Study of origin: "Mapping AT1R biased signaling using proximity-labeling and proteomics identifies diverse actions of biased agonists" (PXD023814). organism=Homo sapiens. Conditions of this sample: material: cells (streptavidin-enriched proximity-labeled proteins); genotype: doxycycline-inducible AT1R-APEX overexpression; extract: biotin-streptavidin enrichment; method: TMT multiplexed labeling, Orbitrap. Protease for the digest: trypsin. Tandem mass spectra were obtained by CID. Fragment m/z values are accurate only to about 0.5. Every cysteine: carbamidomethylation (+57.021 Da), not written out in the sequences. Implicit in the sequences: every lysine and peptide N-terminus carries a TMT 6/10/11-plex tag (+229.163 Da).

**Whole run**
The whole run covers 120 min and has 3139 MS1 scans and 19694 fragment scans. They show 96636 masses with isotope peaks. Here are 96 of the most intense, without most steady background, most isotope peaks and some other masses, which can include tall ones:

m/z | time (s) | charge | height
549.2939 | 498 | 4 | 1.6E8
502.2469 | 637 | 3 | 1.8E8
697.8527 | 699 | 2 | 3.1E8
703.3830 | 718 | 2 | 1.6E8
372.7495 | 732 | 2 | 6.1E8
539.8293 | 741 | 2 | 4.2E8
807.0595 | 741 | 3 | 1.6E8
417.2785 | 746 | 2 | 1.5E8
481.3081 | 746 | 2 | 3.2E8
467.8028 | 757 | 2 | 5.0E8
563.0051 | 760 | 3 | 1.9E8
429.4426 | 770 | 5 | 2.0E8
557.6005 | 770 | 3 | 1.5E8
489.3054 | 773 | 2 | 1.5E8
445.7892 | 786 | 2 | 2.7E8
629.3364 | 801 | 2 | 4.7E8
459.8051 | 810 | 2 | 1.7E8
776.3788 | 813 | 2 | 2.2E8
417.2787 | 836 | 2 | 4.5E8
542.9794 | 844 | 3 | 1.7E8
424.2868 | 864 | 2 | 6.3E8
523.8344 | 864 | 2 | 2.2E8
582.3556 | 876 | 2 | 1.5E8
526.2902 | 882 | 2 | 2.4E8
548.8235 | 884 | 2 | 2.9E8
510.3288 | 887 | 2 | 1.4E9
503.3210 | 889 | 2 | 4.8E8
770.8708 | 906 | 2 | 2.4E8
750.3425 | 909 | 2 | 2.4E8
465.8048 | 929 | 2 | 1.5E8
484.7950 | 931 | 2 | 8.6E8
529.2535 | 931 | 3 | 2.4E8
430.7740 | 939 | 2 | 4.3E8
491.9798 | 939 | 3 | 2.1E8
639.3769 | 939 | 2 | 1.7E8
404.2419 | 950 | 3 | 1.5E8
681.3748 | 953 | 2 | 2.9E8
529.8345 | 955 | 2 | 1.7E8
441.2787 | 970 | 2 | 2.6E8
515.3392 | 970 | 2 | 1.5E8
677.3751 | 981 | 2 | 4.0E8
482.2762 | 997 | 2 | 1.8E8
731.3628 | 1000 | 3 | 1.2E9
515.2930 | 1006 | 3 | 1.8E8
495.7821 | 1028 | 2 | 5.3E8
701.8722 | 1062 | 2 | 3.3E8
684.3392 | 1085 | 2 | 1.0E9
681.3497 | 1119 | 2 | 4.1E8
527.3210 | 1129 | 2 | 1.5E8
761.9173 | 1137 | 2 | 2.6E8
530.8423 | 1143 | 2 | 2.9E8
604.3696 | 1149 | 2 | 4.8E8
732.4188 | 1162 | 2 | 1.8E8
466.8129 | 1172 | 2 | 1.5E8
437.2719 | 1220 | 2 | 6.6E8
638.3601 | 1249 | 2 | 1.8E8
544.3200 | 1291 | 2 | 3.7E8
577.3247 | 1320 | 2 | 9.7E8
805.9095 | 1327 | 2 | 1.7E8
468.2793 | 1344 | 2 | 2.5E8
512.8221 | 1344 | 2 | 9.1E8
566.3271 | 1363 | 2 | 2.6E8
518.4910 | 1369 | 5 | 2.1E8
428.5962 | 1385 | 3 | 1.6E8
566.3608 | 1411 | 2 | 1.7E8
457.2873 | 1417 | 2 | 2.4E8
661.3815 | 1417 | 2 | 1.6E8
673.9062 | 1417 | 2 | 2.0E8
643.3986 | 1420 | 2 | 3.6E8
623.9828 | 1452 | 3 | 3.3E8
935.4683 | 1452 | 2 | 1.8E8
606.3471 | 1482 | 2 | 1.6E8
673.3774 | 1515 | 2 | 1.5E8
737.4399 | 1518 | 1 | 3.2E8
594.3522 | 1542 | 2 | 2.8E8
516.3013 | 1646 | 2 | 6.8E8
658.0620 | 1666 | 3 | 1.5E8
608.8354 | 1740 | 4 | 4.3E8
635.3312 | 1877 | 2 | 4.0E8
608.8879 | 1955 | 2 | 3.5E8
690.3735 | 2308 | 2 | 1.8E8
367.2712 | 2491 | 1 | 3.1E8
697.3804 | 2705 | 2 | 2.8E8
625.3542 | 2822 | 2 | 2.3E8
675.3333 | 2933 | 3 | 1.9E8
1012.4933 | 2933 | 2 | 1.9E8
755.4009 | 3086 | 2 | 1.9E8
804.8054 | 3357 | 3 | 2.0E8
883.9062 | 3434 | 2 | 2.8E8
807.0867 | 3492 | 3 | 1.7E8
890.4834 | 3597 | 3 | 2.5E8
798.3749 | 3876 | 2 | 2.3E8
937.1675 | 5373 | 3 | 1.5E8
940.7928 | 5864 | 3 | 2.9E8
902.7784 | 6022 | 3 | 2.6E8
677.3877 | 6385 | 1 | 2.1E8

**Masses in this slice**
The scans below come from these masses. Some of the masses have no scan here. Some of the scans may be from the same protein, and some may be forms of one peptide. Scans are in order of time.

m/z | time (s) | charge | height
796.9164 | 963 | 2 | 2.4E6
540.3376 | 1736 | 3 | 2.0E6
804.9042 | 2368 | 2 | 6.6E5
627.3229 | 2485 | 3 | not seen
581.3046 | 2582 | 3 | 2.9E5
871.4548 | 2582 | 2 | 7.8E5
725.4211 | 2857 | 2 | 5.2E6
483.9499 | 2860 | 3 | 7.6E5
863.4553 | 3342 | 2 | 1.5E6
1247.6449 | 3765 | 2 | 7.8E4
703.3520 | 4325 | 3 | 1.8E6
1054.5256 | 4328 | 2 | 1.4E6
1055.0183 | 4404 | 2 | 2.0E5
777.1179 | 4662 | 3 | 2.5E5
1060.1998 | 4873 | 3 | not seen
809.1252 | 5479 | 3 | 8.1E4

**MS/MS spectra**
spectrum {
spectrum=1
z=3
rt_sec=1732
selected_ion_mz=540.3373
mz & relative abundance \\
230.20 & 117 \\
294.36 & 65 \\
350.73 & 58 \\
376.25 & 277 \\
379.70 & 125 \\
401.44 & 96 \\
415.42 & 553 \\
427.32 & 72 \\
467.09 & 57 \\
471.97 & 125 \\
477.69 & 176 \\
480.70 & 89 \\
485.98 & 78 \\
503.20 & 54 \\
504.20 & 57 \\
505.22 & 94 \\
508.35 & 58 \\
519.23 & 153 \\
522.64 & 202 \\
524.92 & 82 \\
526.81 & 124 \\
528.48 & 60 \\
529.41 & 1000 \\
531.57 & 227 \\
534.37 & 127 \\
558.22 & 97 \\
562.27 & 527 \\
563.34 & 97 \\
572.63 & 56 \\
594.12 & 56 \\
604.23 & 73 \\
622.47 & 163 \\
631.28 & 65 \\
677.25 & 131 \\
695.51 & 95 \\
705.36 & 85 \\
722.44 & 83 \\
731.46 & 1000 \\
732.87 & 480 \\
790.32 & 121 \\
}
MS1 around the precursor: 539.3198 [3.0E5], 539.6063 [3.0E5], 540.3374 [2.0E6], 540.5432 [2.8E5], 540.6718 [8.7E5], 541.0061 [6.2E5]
Fragment annotation: 376.25 = y1 +K, 505.22 = y2 +E, 562.27 = y3 +G, 677.25 = y4 +D, 790.32 = y5 +L, 294.36 = b1++ +K, 350.73 = b2++ +L, 415.42 = b3++ +E, 471.97 = b4++ +L, 529.41 = b5++ +D, 558.22 = b6++ +G, 622.47 = b7++ +E, 534.37 = p-H2O+++, 563.34 = y3 iso1
Top hit: KLELDGEK
Estimated confidence: 99%
From: Beta-adducin (ADD2, P35612)

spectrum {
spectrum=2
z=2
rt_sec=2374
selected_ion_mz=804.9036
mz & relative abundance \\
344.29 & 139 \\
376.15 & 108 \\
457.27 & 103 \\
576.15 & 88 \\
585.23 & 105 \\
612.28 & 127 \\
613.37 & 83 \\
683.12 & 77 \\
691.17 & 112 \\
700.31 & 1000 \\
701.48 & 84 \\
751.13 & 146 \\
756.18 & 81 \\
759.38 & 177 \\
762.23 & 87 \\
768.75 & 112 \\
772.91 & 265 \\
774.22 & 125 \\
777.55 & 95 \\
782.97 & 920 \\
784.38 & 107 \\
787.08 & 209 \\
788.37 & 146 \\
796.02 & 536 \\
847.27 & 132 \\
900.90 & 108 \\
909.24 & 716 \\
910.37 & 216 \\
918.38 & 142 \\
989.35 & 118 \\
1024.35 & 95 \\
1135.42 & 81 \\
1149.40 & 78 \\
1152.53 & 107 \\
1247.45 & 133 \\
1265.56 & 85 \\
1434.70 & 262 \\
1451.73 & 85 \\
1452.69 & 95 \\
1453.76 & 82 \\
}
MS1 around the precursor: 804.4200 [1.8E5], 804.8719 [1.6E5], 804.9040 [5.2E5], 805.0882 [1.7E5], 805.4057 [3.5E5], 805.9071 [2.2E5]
Fragment annotation: 691.17 = y6, 762.23 = y7 +A, 909.24 = y8 +F, 1024.35 = y9 +D, 1152.53 = y10 +Q, 1265.56 = y11 +L, 344.29 = b1 +N, 457.27 = b2 +L, 585.23 = b3 +Q, 700.31 = b4 +D, 847.27 = b5 +F, 918.38 = b6 +A, 989.35 = b7 +A, 1149.40 = b8 +C, 1434.70 = b11 +GID, 1135.42 = y10-NH3, 1247.45 = y11-H2O, 683.12 = b4-NH3, 796.02 = p-H2O++, 701.48 = b4 iso1, 910.37 = y8 iso1
Top hit: NLQDFAACGIDR
Estimated confidence: 99%
From: Prominin-1 (PROM1, O43490)

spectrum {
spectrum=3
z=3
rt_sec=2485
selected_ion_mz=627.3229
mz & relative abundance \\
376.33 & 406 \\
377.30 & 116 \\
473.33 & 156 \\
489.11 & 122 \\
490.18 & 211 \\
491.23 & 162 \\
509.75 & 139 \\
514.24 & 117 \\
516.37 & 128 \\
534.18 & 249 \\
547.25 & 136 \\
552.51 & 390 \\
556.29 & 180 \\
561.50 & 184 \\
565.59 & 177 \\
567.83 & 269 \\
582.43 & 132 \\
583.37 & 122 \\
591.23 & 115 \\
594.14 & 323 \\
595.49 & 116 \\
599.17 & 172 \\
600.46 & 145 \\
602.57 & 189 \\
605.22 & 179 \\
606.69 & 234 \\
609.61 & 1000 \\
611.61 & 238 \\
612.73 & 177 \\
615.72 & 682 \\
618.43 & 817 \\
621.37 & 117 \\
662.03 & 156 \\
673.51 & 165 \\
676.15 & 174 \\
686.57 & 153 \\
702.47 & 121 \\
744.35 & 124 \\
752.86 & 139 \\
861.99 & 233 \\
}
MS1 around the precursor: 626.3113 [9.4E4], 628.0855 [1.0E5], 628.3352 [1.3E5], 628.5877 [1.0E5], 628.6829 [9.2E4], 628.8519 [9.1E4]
Fragment annotation: 490.18 = y4, 676.15 = y5 +W, 861.99 = y7 +GE, 552.51 = y9++ +QN, 609.61 = y10++ +N, 662.03 = b4, 509.75 = b7++ +NQN, 602.57 = b9++ +GE, 621.37 = p-H2O+++
Top hit: VLGYNQNGEWSEVR
Estimated confidence: 90%
From: Tyrosine-protein kinase ABL2 (ABL2, P42684)

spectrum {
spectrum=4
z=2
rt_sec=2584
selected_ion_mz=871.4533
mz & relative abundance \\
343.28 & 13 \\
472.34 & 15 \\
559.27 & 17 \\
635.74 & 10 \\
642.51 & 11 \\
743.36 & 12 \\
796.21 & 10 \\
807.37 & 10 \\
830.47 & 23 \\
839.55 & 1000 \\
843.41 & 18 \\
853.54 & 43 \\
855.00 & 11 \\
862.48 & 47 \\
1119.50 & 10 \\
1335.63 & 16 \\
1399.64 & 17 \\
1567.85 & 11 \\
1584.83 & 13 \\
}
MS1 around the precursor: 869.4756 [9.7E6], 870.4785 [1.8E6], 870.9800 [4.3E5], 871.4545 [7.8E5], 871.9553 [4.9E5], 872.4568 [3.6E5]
Fragment annotation: 472.34 = y4, 343.28 = b1 +I, 1567.85 = b12, 862.48 = p-H2O++
Top hit: ISEM(ox)GSYQELLAR
Estimated confidence: 90%
From: Multidrug resistance-associated protein 1 (ABCC1, P33527)

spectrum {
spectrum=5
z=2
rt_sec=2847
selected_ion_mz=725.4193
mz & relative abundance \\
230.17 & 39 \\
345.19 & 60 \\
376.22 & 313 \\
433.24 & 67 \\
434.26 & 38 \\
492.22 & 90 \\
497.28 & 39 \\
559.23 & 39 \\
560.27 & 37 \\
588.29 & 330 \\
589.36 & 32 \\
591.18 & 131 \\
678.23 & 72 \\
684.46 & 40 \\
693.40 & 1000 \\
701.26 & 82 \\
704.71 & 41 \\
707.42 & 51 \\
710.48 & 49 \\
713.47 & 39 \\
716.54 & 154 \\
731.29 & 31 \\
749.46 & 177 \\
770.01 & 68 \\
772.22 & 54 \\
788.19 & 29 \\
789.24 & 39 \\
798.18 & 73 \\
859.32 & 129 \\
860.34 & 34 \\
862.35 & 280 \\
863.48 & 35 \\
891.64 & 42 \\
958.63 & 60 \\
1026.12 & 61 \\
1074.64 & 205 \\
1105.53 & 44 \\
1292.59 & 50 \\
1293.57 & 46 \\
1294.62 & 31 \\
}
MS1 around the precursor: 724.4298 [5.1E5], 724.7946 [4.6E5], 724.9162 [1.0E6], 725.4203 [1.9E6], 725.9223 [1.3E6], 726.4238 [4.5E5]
Fragment annotation: 376.22 = y1 +K, 588.29 = y3 +PD, 701.26 = y4 +L, 772.22 = y5 +A, 859.32 = y6 +S, 958.63 = y7 +V, 1105.53 = y8 +F, 345.19 = b1 +D, 492.22 = b2 +F, 591.18 = b3 +V, 678.23 = b4 +S, 749.46 = b5 +A, 862.35 = b6 +L, 1074.64 = b8 +PD, 684.46 = y4-NH3, 731.29 = b5-H2O, 716.54 = p-H2O++, 589.36 = y3 iso1, 860.34 = y6 iso1, 863.48 = b6 iso1
Top hit: DFVSALPDK
Estimated confidence: 99%
From: Multidrug resistance-associated protein 1 (ABCC1, P33527)

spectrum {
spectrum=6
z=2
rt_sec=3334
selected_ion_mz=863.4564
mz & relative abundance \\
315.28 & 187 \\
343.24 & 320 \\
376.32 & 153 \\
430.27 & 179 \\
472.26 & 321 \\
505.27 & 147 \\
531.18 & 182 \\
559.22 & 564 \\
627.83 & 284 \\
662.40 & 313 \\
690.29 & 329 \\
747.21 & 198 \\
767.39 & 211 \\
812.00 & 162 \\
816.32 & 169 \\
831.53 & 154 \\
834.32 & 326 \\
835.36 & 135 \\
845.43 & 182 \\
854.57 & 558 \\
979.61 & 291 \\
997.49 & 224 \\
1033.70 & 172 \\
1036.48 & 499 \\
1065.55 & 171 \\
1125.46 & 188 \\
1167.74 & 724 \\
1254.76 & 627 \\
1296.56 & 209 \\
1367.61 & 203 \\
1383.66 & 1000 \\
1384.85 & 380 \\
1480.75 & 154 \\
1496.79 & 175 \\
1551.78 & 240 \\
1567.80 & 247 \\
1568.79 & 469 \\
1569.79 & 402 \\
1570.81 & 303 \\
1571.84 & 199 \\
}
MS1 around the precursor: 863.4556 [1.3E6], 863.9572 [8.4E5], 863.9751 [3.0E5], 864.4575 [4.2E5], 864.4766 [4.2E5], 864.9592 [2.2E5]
Against scan 4, this peptide measures about 15.99 Da lighter. Recurring here: scan 4's b1 and y4. Shifted by that mass: that scan's b12 to 1551.78.
Fragment annotation: 472.26 = y4, 979.61 = y8, 1036.48 = y9 +G, 1167.74 = y10 +M, 1296.56 = y11 +E, 1383.66 = y12 +S, 343.24 = b1 +I, 430.27 = b2 +S, 559.22 = b3 +E, 690.29 = b4 +M, 747.21 = b5 +G, 834.32 = b6 +S, 997.49 = b7 +Y, 1125.46 = b8 +Q, 1367.61 = b10 +EL, 1480.75 = b11 +L, 1551.78 = b12 +A, 816.32 = b6-H2O, 315.28 = a1, 531.18 = a3, 854.57 = p-H2O++, 835.36 = b6 iso1, 1384.85 = y12 iso1
Top hit: ISEMGSYQELLAR
Estimated confidence: 99%
From: Multidrug resistance-associated protein 1 (ABCC1, P33527)

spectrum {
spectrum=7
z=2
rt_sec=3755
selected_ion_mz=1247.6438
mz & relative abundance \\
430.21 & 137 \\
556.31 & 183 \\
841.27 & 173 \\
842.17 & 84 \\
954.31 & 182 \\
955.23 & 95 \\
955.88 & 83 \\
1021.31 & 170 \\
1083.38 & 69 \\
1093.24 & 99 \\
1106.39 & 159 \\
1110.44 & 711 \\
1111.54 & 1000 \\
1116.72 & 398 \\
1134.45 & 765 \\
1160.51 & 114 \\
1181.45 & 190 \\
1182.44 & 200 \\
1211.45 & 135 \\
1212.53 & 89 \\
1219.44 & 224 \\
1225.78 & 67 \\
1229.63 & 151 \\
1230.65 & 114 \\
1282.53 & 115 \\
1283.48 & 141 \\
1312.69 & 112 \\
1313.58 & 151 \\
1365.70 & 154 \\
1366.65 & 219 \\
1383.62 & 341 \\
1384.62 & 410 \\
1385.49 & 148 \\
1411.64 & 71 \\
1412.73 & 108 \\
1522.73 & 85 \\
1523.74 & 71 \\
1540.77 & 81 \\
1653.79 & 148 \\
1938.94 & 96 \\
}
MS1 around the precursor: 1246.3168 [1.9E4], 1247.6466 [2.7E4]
Fragment annotation: 556.31 = y5, 1110.44 = y10, 1181.45 = y11 +A, 1282.53 = y12 +T, 1411.64 = y13 +E, 1540.77 = y14 +Q(deam), 1653.79 = y15 +I, 430.21 = b2 +EA, 841.27 = b5 +PWQ, 954.31 = b6 +I, 1083.38 = b7 +Q(deam), 1313.58 = b9 +ET, 1384.62 = b10 +A, 1938.94 = b15, 1522.73 = y14-H2O, 1366.65 = b10-H2O, 842.17 = b5 iso1, 955.23 = b6 iso1, 1385.49 = b10 iso1
Top hit: EAPWQIQ(deam)ETAPPSSWPQVGR
Estimated confidence: 55%
Other candidates: EAPWQIQETAPPSSWPQVGR selected as M+1 [30%]
From: Multidrug resistance-associated protein 1 (ABCC1, P33527)

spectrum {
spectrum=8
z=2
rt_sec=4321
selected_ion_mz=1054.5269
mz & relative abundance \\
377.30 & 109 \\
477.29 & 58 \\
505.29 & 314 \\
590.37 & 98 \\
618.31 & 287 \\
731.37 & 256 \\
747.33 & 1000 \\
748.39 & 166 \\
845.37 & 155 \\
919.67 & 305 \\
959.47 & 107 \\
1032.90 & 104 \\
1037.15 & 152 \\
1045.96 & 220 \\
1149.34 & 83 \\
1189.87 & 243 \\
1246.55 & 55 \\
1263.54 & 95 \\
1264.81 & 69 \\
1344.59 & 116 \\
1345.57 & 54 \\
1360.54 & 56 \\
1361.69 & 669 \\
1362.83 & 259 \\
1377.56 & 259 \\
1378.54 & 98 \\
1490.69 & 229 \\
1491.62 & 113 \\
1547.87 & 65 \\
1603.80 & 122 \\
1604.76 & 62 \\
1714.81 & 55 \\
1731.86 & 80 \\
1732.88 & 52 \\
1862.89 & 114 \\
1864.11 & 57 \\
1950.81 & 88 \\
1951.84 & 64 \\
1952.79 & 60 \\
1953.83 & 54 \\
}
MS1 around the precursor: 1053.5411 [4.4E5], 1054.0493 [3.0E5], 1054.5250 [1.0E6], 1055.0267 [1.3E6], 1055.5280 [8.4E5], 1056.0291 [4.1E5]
Fragment annotation: 747.33 = y5, 919.67 = y7 +GD, 1149.34 = y9 +TE, 1263.54 = y10 +N, 1377.56 = y11 +N, 1490.69 = y12 +I, 1603.80 = y13 +I, 1731.86 = y14 +Q, 377.30 = b1 +F, 505.29 = b2 +Q, 618.31 = b3 +I, 731.37 = b4 +I, 959.47 = b6 +NN, 1189.87 = b8 +TE, 1361.69 = b10 +GD, 1547.87 = b11 +W, 1862.89 = b13 +WE, 1360.54 = y11-NH3, 1714.81 = y14-NH3, 1344.59 = b10-NH3, 477.29 = a2, 590.37 = a3, 845.37 = b5 or y6-NH3, 748.39 = y5 iso1, 1345.57 = b10-NH3 iso1, 1362.83 = b10 iso1, 1378.54 = y11 iso1, 1491.62 = y12 iso1, 1604.76 = y13 iso1, 1732.88 = y14 iso1
Top hit: FQIINNTEGDWWEAR
Estimated confidence: 99%
From: Tyrosine-protein kinase Yes (YES1, P07947)

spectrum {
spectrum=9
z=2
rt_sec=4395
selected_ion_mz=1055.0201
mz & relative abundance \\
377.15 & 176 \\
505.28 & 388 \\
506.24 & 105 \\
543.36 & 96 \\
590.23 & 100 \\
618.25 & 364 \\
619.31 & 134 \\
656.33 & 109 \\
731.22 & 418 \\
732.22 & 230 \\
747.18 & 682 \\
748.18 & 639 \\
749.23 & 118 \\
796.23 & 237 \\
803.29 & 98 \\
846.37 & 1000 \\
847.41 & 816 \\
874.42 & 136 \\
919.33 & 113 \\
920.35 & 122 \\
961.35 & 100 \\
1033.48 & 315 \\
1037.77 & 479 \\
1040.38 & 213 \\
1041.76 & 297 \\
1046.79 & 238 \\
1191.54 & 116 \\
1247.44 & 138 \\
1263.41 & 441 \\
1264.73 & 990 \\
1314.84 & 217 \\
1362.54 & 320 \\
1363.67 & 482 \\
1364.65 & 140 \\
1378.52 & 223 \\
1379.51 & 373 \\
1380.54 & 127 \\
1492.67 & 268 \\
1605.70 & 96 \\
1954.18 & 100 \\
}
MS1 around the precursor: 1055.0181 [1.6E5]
Relative to scan 8, the neutral mass is about 0.99 Da heavier. The peaks in common include scan 8's b1, b2, b3, b4, y5, y7 and y10.
Fragment annotation: 747.18 = y5, 919.33 = y7 +GD, 1263.41 = y10 +NTE, 1378.52 = y11 +N(deam), 803.29 = y13++ +II, 377.15 = b1 +F, 505.28 = b2 +Q, 618.25 = b3 +I, 731.22 = b4 +I, 846.37 = b5 +N(deam), 1247.44 = b9, 1362.54 = b10 +D, 590.23 = a3, 1033.48 = a7, 1046.79 = p-NH3++, 506.24 = b2 iso1, 619.31 = b3 iso1, 732.22 = b4 iso1
Top hit: FQIIN(deam)NTEGDWWEAR
Estimated confidence: 98%
From: Tyrosine-protein kinase Yes (YES1, P07947)

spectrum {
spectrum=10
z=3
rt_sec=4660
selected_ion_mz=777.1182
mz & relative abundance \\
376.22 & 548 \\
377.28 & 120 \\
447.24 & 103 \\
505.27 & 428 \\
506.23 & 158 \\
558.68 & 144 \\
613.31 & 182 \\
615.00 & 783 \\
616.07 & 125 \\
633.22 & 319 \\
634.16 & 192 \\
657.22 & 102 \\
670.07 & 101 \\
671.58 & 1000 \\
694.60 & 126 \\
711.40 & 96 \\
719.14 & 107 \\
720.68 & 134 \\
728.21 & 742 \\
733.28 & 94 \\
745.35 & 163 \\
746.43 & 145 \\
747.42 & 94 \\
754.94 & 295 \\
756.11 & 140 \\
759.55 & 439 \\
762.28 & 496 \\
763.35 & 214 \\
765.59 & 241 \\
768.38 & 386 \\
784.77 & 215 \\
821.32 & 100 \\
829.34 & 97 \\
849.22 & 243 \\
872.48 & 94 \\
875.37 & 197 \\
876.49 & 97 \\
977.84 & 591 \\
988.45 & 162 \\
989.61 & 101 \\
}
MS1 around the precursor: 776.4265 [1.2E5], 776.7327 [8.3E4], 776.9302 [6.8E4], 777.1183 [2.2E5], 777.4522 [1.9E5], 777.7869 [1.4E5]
Fragment annotation: 376.22 = y1 +K, 505.27 = y2 +E, 633.22 = y3 +Q, 762.28 = y4 +E, 875.37 = y5 +L, 988.45 = y6 +L, 872.48 = b8, 558.68 = b10++ +EN, 615.00 = b11++ +L, 671.58 = b12++ +I, 728.21 = b13++ +L, 849.22 = b15++ +LE, 977.84 = b17++ +QE, 745.35 = a7 or y4-NH3, 377.28 = y1 iso1, 506.23 = y2 iso1, 763.35 = y4 iso1, 876.49 = y5 iso1, 989.61 = y6 iso1
Top hit: ALSSAGGVENLILLEQEK
Estimated confidence: 90%
From: Beta-adducin (ADD2, P35612)

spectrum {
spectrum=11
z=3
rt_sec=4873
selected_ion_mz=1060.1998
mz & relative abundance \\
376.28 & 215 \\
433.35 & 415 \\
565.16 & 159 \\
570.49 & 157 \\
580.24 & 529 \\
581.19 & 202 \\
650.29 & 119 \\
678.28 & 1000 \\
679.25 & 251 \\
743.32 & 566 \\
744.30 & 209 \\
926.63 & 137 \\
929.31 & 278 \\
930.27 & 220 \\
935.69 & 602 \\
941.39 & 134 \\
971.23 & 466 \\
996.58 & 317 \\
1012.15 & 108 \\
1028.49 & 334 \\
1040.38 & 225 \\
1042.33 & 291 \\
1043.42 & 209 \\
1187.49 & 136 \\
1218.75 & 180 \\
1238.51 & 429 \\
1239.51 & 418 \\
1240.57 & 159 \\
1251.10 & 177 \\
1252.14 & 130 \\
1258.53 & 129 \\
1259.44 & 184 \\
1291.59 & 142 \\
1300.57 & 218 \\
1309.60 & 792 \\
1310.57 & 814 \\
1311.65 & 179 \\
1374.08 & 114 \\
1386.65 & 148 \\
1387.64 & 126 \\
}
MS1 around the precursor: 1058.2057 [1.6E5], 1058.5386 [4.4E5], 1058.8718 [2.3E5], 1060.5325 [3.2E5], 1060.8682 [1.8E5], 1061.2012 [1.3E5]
Fragment annotation: 376.28 = y1 +K, 433.35 = y2 +G, 580.24 = y3 +F, 743.32 = y4 +Y, 929.31 = y5 +W, 1187.49 = y7 +EE, 1258.53 = y8 +A, 1386.65 = y9 +Q, 935.69 = y14++, 971.23 = y15++ +A, 1251.10 = y20++, 565.16 = b3 +N(deam)GY, 678.28 = b4 +I, 1238.51 = b9, 1309.60 = b10 +A, 996.58 = b17++, 1218.75 = b20++ +EEW, 1300.57 = b21++ +Y, 1374.08 = b22++ +F, 1040.38 = y6-H2O, 1291.59 = b10-H2O, 650.29 = a4, 581.19 = y3 iso1, 679.25 = b4 iso1, 744.30 = y4 iso1, 1239.51 = b9 iso1, 1310.57 = b10 iso1, 1387.64 = y9 iso1
Top hit: N(deam)GYIPSNYVAPADSIQAEEWYFGK
Estimated confidence: 95%
From: Tyrosine-protein kinase Yes (YES1, P07947)

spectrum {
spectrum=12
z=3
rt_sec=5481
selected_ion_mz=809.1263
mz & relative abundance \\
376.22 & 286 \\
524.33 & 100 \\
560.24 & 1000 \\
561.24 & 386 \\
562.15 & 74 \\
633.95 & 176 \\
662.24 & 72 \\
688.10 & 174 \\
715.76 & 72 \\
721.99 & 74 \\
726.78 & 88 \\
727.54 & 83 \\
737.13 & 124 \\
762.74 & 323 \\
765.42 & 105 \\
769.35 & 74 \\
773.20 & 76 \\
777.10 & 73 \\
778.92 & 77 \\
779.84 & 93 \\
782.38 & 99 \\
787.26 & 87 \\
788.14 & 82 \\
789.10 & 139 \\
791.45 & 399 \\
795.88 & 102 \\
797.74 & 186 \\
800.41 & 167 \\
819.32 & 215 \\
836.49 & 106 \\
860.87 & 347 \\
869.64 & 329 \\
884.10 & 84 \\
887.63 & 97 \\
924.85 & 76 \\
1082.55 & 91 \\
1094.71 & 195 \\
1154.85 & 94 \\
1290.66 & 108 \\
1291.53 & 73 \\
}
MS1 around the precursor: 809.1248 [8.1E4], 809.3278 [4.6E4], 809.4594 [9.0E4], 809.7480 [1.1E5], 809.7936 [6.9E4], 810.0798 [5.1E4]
Fragment annotation: 376.22 = y1 +K, 560.24 = y3 +PS, 688.10 = y4 +Q, 789.10 = y5 +T, 721.99 = y12++, 778.92 = y13++ +L, 633.95 = b10++, 662.24 = b11++ +G, 726.78 = b12++ +E, 762.74 = b13++ +A, 819.32 = b14++ +L, 869.64 = b15++ +T, 769.35 = y13-H2O++, 737.13 = b5-H2O, 561.24 = y3 iso1
Top hit: EPDALDLGILGEALTQPSK
Estimated confidence: 90%
From: Epsin-3 (EPN3, Q9H201)

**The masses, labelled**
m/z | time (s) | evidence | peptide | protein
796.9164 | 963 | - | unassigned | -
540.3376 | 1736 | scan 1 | KLELDGEK | ADD2
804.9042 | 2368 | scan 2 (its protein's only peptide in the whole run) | NLQDFAACGIDR | PROM1 (rests on one peptide)
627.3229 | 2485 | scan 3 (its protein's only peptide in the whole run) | VLGYNQNGEWSEVR | ABL2 (rests on one peptide)
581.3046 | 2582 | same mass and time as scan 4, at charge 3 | ISEM(ox)GSYQELLAR | ABCC1
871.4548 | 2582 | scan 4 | ISEM(ox)GSYQELLAR | ABCC1
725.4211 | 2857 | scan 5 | DFVSALPDK | ABCC1
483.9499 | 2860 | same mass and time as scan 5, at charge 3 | DFVSALPDK | ABCC1
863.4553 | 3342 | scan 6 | ISEMGSYQELLAR | ABCC1
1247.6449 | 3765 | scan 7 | EAPWQIQ(deam)ETAPPSSWPQVGR (uncertain) | ABCC1
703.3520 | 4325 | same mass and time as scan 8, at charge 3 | FQIINNTEGDWWEAR | YES1
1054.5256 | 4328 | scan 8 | FQIINNTEGDWWEAR | YES1
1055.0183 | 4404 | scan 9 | FQIIN(deam)NTEGDWWEAR | YES1
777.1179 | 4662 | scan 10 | ALSSAGGVENLILLEQEK | ADD2
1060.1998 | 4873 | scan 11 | N(deam)GYIPSNYVAPADSIQAEEWYFGK | YES1
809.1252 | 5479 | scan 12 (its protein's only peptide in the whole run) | EPDALDLGILGEALTQPSK | EPN3 (rests on one peptide)

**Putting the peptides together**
- Scans 1 and 10: 2 peptides of Beta-adducin (ADD2, P35612). These scans cover residues 319-336 and 576-583 of its 726 residues.
- Scans 4, 5, 6 and 7: 3 peptides of Multidrug resistance-associated protein 1 (ABCC1, P33527). These scans cover residues 846-858, 1273-1292 and 1410-1418 of its 1531 residues.
- Scans 8, 9 and 11: 2 peptides of Tyrosine-protein kinase Yes (YES1, P07947). These scans cover residues 118-132 and 139-162 of its 543 residues.